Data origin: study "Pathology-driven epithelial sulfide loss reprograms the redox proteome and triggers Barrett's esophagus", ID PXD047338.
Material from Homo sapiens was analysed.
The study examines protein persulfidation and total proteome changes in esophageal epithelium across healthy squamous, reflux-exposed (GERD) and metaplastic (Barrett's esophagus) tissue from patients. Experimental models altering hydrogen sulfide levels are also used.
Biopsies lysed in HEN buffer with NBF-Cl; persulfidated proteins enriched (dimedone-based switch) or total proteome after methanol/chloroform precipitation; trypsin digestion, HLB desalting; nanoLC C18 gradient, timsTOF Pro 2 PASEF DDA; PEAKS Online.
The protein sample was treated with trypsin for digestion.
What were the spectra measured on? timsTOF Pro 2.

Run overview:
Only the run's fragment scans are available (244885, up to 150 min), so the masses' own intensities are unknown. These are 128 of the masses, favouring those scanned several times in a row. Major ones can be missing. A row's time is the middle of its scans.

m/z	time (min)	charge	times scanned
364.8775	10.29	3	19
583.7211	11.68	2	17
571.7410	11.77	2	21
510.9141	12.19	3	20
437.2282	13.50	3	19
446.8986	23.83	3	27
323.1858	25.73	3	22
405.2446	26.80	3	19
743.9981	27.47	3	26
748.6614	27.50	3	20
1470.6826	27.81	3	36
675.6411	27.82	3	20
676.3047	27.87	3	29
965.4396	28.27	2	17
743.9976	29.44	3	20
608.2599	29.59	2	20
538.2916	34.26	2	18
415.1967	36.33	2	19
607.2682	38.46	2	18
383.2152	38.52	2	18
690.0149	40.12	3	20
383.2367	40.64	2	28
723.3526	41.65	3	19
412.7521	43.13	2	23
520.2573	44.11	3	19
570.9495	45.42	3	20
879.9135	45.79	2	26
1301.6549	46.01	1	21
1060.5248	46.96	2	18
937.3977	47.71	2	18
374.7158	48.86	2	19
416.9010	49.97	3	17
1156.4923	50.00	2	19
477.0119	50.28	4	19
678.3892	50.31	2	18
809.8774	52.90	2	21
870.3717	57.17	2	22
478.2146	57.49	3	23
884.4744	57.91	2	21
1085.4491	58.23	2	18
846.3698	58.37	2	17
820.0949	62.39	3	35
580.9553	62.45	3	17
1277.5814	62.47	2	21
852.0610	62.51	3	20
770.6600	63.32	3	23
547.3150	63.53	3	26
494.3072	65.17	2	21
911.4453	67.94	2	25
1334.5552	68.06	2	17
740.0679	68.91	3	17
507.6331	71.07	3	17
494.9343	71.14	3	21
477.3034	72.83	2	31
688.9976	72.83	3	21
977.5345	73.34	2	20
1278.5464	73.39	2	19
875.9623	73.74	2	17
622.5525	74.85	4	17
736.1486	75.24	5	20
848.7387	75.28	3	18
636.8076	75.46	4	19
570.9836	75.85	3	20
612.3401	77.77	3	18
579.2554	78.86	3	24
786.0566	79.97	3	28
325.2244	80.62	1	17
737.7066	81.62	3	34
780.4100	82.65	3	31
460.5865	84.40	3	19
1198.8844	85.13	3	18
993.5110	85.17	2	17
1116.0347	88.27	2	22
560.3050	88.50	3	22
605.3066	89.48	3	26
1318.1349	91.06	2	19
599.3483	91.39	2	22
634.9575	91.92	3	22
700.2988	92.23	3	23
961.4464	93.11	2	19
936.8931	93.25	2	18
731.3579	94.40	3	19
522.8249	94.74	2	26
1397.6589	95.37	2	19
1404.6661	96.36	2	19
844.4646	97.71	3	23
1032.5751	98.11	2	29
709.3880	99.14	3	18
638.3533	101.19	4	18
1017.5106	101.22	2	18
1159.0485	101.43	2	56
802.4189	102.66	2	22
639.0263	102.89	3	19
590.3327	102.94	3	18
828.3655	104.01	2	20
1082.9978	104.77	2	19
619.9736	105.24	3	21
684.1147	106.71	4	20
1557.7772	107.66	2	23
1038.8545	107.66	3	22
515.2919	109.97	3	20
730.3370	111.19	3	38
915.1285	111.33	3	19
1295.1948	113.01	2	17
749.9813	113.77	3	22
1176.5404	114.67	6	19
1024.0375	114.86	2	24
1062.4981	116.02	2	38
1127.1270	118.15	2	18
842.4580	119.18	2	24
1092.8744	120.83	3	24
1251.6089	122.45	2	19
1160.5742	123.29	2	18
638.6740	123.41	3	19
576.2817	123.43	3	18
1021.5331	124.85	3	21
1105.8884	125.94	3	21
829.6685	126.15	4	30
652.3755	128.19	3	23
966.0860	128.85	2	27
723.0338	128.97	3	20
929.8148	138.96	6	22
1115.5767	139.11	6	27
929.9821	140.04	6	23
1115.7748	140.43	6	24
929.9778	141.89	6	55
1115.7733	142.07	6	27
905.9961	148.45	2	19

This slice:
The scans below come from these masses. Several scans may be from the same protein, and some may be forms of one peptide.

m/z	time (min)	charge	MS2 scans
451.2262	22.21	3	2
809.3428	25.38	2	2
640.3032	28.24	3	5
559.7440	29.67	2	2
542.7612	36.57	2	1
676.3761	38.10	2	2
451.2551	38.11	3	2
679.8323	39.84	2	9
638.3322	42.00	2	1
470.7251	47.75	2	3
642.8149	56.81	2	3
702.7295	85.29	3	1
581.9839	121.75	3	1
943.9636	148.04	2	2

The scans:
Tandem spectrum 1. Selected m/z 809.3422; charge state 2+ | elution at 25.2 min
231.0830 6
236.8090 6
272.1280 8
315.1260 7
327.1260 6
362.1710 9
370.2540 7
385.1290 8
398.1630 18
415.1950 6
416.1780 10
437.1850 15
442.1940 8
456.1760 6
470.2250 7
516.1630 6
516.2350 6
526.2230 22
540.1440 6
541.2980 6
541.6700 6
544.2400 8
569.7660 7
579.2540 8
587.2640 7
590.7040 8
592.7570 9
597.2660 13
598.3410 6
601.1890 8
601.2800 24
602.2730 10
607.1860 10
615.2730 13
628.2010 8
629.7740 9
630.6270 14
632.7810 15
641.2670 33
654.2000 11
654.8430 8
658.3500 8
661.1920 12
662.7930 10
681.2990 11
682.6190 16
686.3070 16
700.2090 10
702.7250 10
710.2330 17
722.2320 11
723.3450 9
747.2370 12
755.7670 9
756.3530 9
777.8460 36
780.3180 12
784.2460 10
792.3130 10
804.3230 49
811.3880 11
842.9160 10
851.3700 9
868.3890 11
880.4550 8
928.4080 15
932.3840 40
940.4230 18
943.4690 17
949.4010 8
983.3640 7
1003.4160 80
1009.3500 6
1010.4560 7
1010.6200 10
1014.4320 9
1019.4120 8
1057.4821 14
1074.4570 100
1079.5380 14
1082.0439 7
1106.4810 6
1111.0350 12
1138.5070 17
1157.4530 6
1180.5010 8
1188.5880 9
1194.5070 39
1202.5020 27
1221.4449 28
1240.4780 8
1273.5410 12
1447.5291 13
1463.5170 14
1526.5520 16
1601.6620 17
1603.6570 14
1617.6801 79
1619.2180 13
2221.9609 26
Labelled peaks:
ion	m/z
y5	641.2670
y6 +Y	804.3230
y7 +Q	932.3840
y8 +A	1003.4160
y9 +A	1074.4570
y10 +Q	1202.5020
y11 +A	1273.5410
b5	416.1780
b6 +Q	544.2400
b7 +A	615.2730
b8 +A	686.3070
y7-64	868.3890
y9-64	1010.4560
y10-18(2+)	592.7570
b4-18	327.1260
b5-18	398.1630
b6-18	526.2230
b7-18	597.2660
precursor	1617.6801
Rank 1: GTDAAQAAQYM(+15.99)AM(+15.99)EK
Probability correct: 0.99
Source protein: Sickle tail protein homolog (KIAA1217, Q5T5P2)

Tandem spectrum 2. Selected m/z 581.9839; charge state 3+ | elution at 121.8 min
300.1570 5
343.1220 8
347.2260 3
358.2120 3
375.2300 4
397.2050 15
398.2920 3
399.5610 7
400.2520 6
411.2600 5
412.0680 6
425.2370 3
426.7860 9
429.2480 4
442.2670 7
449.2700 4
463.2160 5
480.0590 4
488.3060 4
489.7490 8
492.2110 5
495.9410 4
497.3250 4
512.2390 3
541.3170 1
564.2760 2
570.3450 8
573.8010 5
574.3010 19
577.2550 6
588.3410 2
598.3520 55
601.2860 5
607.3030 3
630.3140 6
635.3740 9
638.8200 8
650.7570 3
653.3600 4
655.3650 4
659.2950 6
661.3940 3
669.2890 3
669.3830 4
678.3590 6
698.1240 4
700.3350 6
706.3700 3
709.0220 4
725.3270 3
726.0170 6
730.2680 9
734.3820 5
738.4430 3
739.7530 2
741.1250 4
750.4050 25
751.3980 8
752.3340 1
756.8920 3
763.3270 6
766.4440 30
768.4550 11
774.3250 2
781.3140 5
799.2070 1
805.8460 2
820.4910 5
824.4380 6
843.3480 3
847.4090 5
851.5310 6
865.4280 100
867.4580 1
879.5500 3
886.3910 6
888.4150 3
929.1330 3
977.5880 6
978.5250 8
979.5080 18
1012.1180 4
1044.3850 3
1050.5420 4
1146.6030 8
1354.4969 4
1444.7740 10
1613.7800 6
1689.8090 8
Labelled peaks:
ion	m/z
y3 +DKL	375.2300
y4 +L	488.3060
y5 +F	635.3740
y6 +N(+0.98)	750.4050
y7 +D	865.4280
y8 +L	978.5250
y10 +PA	1146.6030
y10(2+)	573.8010
b6	598.3520
b8 +PA	766.4440
y7-18	847.4090
b14-17(2+)	734.3820
int EGI	300.1570
int EGIP	397.2050
Rank 1: GLKEGIPALDN(+0.98)FLDKL
Probability correct: 0.90
Source protein: Elongation factor 2 (EEF2, P13639)

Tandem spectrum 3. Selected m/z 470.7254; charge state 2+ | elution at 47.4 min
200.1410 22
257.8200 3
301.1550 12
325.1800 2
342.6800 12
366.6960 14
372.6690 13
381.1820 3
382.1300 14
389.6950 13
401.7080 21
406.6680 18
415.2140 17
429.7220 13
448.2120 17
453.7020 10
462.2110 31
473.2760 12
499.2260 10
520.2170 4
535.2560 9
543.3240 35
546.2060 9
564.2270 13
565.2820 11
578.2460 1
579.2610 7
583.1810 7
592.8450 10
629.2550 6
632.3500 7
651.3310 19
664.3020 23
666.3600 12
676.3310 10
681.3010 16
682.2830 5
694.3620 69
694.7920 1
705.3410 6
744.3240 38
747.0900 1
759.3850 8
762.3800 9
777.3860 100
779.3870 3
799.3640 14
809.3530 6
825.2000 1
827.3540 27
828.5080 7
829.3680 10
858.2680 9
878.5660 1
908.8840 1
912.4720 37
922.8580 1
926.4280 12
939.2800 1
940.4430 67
Labelled peaks:
ion	m/z
y4	535.2560
y5 +E	664.3020
y6 +L	777.3860
b5	681.3010
b6 +Q	809.3530
y6-18	759.3850
precursor-17(2+)	462.2110
Rank 1: YLEQM(+15.99)QI
Probability correct: 0.99
Source protein: Amyloid beta precursor like protein 2 (APLP2, Q06481)

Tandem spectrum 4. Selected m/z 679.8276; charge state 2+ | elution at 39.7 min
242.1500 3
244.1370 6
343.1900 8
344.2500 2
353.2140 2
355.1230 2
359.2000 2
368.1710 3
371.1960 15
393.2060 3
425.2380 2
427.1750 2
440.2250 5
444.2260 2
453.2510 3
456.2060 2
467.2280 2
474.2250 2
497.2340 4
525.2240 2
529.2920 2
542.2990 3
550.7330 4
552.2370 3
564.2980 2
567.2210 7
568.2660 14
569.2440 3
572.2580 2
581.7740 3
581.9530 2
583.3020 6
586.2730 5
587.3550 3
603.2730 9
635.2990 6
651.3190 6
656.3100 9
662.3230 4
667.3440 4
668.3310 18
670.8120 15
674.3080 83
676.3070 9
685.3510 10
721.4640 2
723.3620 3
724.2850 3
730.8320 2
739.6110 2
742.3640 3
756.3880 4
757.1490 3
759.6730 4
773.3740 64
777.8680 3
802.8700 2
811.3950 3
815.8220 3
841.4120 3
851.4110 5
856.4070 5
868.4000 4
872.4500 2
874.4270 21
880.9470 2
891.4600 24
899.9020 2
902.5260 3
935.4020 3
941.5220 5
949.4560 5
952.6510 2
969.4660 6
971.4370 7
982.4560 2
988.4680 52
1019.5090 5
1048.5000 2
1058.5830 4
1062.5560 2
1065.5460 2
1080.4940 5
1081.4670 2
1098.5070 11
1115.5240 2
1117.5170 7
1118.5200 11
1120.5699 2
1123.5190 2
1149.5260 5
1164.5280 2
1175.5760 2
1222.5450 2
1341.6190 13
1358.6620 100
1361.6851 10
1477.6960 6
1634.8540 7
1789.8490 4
Labelled peaks:
ion	m/z
y4	444.2260
y7 +ISE	773.3740
y8 +T	874.4270
y9 +N	988.4680
y10 +E	1117.5170
b2 +QL	242.1500
b3 +E	371.1960
b5 +NT	586.2730
b10	1115.5240
y8-18	856.4070
y9-17	971.4370
b4-18	467.2280
b5-18	568.2660
precursor	1358.6620
Rank 1: QLENTISEMS(-18.01)PK
Probability correct: 0.60
Not ruled out: QLENTIS(-18.01)EMSPK 0.10; QLENTISE(-18.01)MSPK 0.10
Source protein: Sickle tail protein homolog (KIAA1217, Q5T5P2)

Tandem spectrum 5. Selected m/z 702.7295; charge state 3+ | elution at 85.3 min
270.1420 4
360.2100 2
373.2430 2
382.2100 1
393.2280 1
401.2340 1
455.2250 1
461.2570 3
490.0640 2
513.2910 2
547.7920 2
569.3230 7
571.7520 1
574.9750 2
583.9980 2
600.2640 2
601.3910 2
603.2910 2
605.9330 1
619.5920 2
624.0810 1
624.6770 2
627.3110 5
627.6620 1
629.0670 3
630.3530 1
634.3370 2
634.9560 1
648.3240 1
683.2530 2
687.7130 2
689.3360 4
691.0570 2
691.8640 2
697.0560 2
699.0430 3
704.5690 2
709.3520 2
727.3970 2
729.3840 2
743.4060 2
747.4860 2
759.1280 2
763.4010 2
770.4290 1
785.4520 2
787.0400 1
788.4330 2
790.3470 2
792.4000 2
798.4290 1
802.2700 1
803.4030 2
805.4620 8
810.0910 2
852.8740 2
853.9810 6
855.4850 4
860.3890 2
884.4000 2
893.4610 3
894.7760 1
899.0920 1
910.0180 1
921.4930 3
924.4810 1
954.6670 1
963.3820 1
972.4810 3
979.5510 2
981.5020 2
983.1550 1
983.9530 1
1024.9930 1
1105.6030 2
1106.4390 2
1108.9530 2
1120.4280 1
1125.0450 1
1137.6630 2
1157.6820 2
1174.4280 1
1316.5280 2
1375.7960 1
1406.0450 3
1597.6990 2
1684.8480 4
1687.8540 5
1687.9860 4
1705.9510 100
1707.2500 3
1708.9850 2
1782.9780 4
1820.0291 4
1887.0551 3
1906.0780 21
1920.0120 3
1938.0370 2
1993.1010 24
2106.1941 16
Labelled peaks:
ion	m/z
y7	785.4520
y7(2+)	393.2280
y16	1705.9510
y17(2+) +L	910.0180
y18 +S	1906.0780
y19 +S	1993.1010
b4	401.2340
b11	1137.6630
b3-18	270.1420
a4	373.2430
precursor-17(3+)	697.0560
precursor	2106.1941
Rank 1: ISSLPVSRPISPSPSAILER
Probability correct: 0.90
Source protein: Sickle tail protein homolog (KIAA1217, Q5T5P2)

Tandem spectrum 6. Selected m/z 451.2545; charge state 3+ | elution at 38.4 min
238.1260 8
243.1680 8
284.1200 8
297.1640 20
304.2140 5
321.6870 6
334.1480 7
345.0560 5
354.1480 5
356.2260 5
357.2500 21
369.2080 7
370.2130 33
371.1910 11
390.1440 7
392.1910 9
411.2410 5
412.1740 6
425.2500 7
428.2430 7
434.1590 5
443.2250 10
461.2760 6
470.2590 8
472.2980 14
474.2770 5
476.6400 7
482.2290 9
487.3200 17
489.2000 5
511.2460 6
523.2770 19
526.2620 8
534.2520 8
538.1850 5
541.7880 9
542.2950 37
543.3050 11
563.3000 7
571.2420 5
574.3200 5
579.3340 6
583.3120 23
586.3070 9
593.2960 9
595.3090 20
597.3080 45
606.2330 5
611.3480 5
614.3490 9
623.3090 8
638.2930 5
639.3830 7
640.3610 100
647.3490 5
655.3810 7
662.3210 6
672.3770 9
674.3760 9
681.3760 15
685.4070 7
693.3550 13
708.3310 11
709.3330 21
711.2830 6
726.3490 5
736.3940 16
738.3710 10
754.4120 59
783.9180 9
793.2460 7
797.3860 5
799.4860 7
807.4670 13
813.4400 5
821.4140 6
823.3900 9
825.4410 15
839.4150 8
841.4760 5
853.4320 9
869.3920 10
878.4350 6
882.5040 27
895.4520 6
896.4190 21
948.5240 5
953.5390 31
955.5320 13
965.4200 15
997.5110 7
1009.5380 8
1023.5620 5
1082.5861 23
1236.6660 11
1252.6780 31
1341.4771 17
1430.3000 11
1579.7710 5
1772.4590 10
Labelled peaks:
ion	m/z
y3 +LPK	357.2500
y5 +AD	543.3050
y6 +P	640.3610
y7 +N	754.4120
y8 +K	882.5040
y9 +A	953.5390
y10 +E	1082.5861
y10(2+)	541.7880
y12 +AV	1252.6780
b5	470.2590
y7-18	736.3940
int AVEA	371.1910
int EAKN	443.2250
Rank 1: VAVEAKNPADLPK
Probability correct: 0.99
Source protein: Elongation factor 2 (EEF2, P13639)

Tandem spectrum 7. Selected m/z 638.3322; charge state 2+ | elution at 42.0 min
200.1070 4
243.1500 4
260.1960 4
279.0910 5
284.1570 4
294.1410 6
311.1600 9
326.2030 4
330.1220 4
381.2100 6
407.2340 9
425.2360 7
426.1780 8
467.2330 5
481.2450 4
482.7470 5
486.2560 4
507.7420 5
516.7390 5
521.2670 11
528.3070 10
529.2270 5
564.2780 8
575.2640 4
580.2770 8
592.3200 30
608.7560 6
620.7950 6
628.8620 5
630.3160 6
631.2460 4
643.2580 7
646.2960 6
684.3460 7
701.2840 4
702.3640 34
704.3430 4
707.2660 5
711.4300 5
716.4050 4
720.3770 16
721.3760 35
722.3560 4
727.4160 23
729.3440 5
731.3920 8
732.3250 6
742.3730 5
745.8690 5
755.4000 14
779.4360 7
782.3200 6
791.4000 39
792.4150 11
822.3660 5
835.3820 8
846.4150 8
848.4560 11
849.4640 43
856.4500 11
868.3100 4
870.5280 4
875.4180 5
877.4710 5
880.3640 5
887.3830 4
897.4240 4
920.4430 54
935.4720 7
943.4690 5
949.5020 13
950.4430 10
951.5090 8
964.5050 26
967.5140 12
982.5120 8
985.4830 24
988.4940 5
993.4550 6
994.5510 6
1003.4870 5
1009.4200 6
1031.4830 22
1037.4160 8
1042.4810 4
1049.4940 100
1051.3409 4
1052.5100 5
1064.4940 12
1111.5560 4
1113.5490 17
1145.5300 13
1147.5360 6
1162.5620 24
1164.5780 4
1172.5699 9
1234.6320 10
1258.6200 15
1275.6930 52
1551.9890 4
Labelled peaks:
ion	m/z
y2 +M(+15.99)K	294.1410
y3 +I	407.2340
y4 +N	521.2670
y5 +A	592.3200
y6 +Q	720.3770
y7 +A	791.4000
y8 +E	920.4430
y9 +E	1049.4940
y10 +L	1162.5620
b6	684.3460
b7 +A	755.4000
b9 +NI	982.5120
y5-64	528.3070
y8-64	856.4500
y9-64	985.4830
y9-18	1031.4830
y9-17(2+)	516.7390
y10-17	1145.5300
b9-18	964.5050
b10-18	1111.5560
Rank 1: LLEEAQANIM(+15.99)K
Probability correct: 0.99
Source protein: Sickle tail protein homolog (KIAA1217, Q5T5P2)

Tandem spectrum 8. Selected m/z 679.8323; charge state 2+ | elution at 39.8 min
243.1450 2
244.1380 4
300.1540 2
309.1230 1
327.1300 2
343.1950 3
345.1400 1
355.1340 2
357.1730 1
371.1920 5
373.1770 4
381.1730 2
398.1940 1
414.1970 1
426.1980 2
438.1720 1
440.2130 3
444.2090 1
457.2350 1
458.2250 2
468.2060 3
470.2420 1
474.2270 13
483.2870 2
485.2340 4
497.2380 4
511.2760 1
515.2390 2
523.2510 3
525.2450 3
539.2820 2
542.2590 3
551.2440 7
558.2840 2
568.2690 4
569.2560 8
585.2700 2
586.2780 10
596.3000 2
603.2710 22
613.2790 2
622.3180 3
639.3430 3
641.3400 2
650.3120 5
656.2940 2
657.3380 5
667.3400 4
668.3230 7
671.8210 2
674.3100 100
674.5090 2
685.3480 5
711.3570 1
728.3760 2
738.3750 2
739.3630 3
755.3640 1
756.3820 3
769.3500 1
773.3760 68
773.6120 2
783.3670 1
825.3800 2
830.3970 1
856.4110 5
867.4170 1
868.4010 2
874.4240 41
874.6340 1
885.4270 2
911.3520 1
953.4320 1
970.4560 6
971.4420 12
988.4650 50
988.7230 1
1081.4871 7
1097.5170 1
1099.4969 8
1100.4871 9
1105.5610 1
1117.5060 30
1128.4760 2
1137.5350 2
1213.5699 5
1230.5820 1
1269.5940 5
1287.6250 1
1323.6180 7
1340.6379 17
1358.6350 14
Labelled peaks:
ion	m/z
y7	773.3760
y8 +T	874.4240
y9 +N	988.4650
y10 +E	1117.5060
y11 +L	1230.5820
b3 +QLE	371.1920
b4 +N	485.2340
b5 +T	586.2780
y7-18	755.3640
y8-18	856.4110
y9-18	970.4560
y9-17	971.4420
y10-18	1099.4969
y10-17	1100.4871
y11-17	1213.5699
b4-17	468.2060
b5-18	568.2690
b5-17	569.2560
a3	343.1950
a4	457.2350
a5	558.2840
int LEN	357.1730
Rank 1: QLENTISEMS(-18.01)PK
Probability correct: 0.15
Not ruled out: QLENTISE(-18.01)MSPK 0.10; QLENTIS(-18.01)EMSPK 0.05
Source protein: Sickle tail protein homolog (KIAA1217, Q5T5P2), if the peptide is right

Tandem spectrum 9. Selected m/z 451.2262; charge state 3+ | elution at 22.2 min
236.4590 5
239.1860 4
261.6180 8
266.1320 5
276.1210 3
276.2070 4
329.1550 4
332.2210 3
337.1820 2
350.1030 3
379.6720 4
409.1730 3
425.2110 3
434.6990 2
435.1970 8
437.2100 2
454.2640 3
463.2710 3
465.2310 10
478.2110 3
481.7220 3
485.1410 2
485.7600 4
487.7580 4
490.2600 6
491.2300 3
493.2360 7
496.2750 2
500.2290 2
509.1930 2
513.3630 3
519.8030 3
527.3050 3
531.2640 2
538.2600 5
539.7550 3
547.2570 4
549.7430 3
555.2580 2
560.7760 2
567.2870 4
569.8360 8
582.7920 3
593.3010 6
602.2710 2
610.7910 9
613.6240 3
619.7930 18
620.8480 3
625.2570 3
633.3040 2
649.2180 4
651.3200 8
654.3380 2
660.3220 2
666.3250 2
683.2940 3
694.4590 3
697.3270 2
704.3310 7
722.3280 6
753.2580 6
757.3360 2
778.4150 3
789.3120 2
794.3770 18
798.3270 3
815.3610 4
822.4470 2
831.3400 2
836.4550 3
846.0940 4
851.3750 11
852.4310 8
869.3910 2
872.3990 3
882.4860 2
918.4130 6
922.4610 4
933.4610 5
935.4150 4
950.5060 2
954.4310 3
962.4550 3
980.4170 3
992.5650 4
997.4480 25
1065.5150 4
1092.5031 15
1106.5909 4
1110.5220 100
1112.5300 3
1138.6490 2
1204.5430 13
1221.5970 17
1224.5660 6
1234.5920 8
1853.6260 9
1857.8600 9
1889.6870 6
Labelled peaks:
ion	m/z
y4(2+)	261.6180
y6 +EA	722.3280
y7 +F	869.3910
y7(2+)	435.1970
y8 +Q	997.4480
y9 +L	1110.5220
y10(2+) +Q	619.7930
y7-18	851.3750
y8-17	980.4170
y9-18	1092.5031
y9-17(2+)	547.2570
y10-18(2+)	610.7910
Rank 1: LQLQFEAEM(+15.99)AR
Probability correct: 0.98
Source protein: Microtubule-associated tumor suppressor candidate 2 (MTUS2, Q5JR59)

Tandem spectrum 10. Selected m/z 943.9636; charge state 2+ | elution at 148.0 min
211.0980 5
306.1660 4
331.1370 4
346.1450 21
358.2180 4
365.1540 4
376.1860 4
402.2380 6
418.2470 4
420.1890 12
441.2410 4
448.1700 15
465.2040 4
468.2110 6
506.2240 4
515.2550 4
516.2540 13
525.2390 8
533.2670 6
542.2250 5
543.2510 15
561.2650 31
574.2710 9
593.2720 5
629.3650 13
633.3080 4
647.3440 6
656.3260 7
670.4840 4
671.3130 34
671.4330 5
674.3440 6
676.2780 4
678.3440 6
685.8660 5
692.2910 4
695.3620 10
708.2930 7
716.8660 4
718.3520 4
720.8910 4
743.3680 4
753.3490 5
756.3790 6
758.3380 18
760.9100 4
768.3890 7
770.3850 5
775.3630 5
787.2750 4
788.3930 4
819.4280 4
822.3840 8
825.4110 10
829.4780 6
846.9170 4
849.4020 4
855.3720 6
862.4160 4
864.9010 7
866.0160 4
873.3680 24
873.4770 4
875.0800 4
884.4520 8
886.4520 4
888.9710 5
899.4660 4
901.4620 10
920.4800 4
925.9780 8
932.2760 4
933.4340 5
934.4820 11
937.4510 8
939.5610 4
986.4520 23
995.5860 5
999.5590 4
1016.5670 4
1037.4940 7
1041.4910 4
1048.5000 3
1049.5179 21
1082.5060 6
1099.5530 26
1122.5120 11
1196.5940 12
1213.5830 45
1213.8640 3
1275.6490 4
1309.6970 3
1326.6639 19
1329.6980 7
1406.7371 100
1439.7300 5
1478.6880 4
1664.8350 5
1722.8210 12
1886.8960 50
Labelled peaks:
ion	m/z
y5	574.2710
y6 +P	671.3130
y7 +S	758.3380
y8 +D	873.3680
y9 +I	986.4520
y10 +L	1099.5530
y11 +N	1213.5830
y12 +I	1326.6639
y13 +L	1439.7300
y17(2+)	886.4520
b6	561.2650
b7 +I	674.3440
b8 +N	788.3930
b9 +L	901.4620
y8-18	855.3720
b6-18	543.2510
b8-18	770.3850
b9-17	884.4520
a6	533.2670
a9	873.4770
Rank 1: DGAGFLINLIDSPGHVDF
Probability correct: 0.99
Source protein: Elongation factor 2 (EEF2, P13639)

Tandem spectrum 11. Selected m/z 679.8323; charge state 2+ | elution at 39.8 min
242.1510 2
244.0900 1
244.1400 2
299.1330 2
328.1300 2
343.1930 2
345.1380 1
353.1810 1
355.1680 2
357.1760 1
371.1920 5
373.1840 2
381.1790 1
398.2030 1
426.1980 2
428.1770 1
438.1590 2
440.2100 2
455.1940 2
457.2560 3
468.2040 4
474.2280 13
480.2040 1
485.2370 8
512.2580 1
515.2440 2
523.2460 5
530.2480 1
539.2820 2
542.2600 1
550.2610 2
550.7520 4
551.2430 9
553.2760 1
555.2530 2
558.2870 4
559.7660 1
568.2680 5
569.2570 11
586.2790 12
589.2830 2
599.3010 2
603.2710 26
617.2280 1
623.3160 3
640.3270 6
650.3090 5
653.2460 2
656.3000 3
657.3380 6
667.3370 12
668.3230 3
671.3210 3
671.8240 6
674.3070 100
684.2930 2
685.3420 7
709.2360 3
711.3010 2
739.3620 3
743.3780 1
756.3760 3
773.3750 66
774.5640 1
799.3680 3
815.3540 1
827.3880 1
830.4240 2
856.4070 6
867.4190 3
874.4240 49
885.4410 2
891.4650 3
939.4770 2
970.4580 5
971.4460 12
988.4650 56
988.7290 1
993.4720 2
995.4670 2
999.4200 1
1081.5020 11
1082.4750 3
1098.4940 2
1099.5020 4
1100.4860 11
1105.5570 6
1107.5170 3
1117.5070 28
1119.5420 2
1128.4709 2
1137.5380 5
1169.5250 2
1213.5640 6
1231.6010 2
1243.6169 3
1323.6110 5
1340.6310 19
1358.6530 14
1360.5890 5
Labelled peaks:
ion	m/z
y7	773.3750
y8 +T	874.4240
y9 +N	988.4650
y10 +E	1117.5070
b2 +QL	242.1510
b3 +E	371.1920
b4 +N	485.2370
b5 +T	586.2790
y5-18	555.2530
y8-18	856.4070
y9-18	970.4580
y9-17	971.4460
y10-18	1099.5020
y10-17	1100.4860
y10-18(2+)	550.2610
y10-17(2+)	550.7520
y11-17	1213.5640
b3-18	353.1810
b4-17	468.2040
b5-18	568.2680
b5-17	569.2570
b10-17	1098.4940
a3	343.1930
a5	558.2870
precursor-17(2+)	671.3210
precursor	1358.6530
int EN	244.0900
int ENT	345.1380
int LEN	357.1760
Rank 1: QLENTISEMS(-18.01)PK
Probability correct: 0.20
Not ruled out: QLENTISE(-18.01)MSPK 0.15
Source protein: Sickle tail protein homolog (KIAA1217, Q5T5P2), if the peptide is right

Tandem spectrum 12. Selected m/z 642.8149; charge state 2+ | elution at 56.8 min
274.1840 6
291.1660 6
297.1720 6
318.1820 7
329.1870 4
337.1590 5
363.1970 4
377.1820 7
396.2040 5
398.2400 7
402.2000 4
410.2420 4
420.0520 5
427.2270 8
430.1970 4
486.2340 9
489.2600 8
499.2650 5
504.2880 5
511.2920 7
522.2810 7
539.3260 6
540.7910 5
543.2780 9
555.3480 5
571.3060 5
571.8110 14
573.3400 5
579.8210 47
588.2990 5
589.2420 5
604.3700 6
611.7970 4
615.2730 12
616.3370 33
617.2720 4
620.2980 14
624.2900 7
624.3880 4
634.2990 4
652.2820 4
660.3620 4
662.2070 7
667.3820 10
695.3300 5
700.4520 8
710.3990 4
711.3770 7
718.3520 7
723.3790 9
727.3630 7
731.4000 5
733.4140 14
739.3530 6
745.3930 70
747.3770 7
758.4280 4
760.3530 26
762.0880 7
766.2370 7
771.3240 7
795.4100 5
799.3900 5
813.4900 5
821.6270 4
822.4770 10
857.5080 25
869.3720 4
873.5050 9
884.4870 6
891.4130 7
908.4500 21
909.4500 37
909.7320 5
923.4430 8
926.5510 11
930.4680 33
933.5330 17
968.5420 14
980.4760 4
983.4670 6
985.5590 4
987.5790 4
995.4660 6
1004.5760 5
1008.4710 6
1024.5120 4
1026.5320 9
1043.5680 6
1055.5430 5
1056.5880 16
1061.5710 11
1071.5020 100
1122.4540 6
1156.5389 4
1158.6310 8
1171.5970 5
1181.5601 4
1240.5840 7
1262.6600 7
Labelled peaks:
ion	m/z
y2 +VR	274.1840
y5 +LND	616.3370
y6 +E	745.3930
y7 +Y	908.4500
y8 +Y	1071.5020
b3 +NVY	377.1820
y4-17	486.2340
y6-18	727.3630
y7-17	891.4130
precursor-17(2+)	634.2990
Rank 1: NVYYELNDVR
Probability correct: 0.99
Source protein: Sickle tail protein homolog (KIAA1217, Q5T5P2)

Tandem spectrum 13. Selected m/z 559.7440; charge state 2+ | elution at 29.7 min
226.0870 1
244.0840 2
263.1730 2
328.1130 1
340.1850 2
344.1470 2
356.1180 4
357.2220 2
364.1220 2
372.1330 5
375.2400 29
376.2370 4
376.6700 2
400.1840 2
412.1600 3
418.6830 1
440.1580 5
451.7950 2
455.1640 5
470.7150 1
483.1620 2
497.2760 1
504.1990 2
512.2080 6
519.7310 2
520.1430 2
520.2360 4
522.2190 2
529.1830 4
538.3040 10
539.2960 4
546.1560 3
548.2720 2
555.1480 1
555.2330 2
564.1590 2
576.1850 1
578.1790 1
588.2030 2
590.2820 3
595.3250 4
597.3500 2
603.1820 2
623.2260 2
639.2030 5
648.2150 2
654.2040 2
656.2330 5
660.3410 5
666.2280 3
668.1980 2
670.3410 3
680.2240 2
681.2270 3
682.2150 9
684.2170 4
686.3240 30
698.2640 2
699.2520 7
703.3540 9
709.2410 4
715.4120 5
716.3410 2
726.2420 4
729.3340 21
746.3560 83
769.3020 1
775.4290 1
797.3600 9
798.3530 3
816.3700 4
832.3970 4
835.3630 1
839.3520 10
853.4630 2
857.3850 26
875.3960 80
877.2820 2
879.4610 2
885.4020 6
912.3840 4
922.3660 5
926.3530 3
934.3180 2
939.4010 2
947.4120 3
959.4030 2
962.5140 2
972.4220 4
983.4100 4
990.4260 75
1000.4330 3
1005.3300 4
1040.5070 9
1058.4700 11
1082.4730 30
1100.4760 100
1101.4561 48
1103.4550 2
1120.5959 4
Labelled peaks:
ion	m/z
y5	703.3540
y7 +DG	875.3960
y8 +D	990.4260
y5-17	686.3240
y7-18	857.3850
y8-18	972.4220
b8-18	926.3530
Rank 1: QDDGQDRER
Probability correct: 0.80
Source protein: Two pore channel protein 2 (TPCN2, Q8NHX9), if the peptide is right

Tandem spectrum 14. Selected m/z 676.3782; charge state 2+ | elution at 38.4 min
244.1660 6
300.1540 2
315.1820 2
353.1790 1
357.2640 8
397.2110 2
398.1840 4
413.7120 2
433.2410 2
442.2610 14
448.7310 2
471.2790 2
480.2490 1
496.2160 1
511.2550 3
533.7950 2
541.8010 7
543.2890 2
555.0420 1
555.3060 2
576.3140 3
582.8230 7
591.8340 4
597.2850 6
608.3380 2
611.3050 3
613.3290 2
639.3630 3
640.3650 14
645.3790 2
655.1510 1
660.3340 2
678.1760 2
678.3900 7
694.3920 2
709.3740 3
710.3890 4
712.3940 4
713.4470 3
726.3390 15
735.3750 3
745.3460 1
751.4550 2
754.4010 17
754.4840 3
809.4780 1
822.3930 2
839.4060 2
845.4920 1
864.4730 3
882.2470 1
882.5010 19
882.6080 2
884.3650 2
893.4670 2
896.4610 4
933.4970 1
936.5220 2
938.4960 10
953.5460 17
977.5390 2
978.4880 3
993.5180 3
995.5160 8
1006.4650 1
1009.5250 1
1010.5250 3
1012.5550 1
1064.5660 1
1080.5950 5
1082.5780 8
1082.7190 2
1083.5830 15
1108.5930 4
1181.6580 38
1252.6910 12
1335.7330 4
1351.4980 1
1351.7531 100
The same neutral mass as scan 6, at another charge and at about the same time. The peaks in common include scan 6's y6, y7, y8, y9, y10, y10(2+) and y12.
Labelled peaks:
ion	m/z
y2 +PK	244.1660
y6	640.3650
y7 +N	754.4010
y8 +K	882.5010
y9 +A	953.5460
y10 +E	1082.5780
y10(2+)	541.8010
y11 +V	1181.6580
y12 +A	1252.6910
b7	712.3940
b10 +PAD	995.5160
b11 +L	1108.5930
y8-17(2+)	433.2410
y9-17	936.5220
y10-18	1064.5660
y11-17(2+)	582.8230
b7-18	694.3920
b10-17	978.4880
precursor	1351.7531
int AVE	300.1540
int PADL	397.2110
Rank 1: VAVEAKNPADLPK
Probability correct: 0.99
Source protein: Elongation factor 2 (EEF2, P13639)

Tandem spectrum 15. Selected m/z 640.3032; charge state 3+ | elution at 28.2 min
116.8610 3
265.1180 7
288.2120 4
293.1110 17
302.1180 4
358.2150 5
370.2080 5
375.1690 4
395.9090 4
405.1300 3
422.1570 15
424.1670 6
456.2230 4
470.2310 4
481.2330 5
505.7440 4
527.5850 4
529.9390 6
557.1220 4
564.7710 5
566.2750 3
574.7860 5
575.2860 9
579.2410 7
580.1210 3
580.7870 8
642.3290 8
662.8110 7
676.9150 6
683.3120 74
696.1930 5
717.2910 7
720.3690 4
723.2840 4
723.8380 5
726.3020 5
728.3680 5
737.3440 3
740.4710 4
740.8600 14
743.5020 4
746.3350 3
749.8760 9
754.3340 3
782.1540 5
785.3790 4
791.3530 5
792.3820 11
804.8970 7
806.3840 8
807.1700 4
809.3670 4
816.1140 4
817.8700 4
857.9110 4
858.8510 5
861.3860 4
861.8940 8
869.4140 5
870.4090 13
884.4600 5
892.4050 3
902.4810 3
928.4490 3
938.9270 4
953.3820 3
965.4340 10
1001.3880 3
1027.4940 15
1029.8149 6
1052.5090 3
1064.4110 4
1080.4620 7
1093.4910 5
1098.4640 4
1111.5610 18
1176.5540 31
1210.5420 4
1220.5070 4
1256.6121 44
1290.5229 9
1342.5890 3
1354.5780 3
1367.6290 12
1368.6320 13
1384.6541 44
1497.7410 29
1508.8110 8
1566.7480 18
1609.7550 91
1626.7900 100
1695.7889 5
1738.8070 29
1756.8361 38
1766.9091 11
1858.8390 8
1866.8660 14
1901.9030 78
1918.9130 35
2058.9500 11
Labelled peaks: none made
Rank 1: unassigned

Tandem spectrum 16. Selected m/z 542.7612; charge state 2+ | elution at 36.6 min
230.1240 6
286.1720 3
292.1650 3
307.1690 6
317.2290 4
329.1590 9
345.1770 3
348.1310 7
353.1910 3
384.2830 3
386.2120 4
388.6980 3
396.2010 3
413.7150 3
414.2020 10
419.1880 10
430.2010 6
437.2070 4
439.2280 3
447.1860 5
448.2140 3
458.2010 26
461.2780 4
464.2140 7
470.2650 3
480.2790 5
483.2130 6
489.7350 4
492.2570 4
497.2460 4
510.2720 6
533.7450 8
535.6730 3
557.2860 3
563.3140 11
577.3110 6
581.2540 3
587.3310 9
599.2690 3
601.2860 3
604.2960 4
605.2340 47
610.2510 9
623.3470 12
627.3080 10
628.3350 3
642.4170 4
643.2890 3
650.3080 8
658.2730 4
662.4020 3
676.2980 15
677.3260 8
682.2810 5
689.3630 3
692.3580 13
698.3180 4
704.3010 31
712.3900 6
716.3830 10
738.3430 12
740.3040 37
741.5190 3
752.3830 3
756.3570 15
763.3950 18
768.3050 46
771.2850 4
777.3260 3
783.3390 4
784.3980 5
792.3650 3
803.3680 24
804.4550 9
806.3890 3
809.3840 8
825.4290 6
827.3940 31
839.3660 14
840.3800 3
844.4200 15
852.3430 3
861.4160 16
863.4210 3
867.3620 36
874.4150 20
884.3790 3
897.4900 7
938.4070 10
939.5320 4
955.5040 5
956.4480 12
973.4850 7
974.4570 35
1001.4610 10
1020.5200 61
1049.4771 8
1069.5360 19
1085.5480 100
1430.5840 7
Labelled peaks: none made
Rank 1: unknown

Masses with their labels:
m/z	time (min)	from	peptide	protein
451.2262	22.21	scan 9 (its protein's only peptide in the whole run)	LQLQFEAEM(+15.99)AR	MTUS2 (rests on one peptide)
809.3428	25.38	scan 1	GTDAAQAAQYM(+15.99)AM(+15.99)EK	KIAA1217
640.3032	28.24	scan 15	unlabelled	-
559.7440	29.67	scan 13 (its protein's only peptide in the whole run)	QDDGQDRER (uncertain)	TPCN2, if the peptide is right (rests on one peptide)
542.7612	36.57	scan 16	unlabelled	-
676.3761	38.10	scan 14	VAVEAKNPADLPK	EEF2
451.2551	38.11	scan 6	VAVEAKNPADLPK	EEF2
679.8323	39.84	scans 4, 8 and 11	QLENTISEMS(-18.01)PK (site uncertain)	KIAA1217
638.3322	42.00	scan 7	LLEEAQANIM(+15.99)K	KIAA1217
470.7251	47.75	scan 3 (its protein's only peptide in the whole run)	YLEQM(+15.99)QI	APLP2 (rests on one peptide)
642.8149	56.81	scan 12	NVYYELNDVR	KIAA1217
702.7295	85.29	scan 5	ISSLPVSRPISPSPSAILER	KIAA1217
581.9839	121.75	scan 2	GLKEGIPALDN(+0.98)FLDKL	EEF2
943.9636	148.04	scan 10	DGAGFLINLIDSPGHVDF	EEF2

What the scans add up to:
- Scans 1, 4, 5, 7 and 12: 5 peptides of Sickle tail protein homolog (KIAA1217, Q5T5P2). These scans cover residues 242-251, 351-370, 828-842, 990-1000 and 1675-1686 of its 1943 residues. Scans 8 and 11 may belong here too.
- Scans 2, 6, 10 and 14: 3 peptides of Elongation factor 2 (EEF2, P13639). These scans cover residues 94-111, 507-519 and 843-858 of its 858 residues.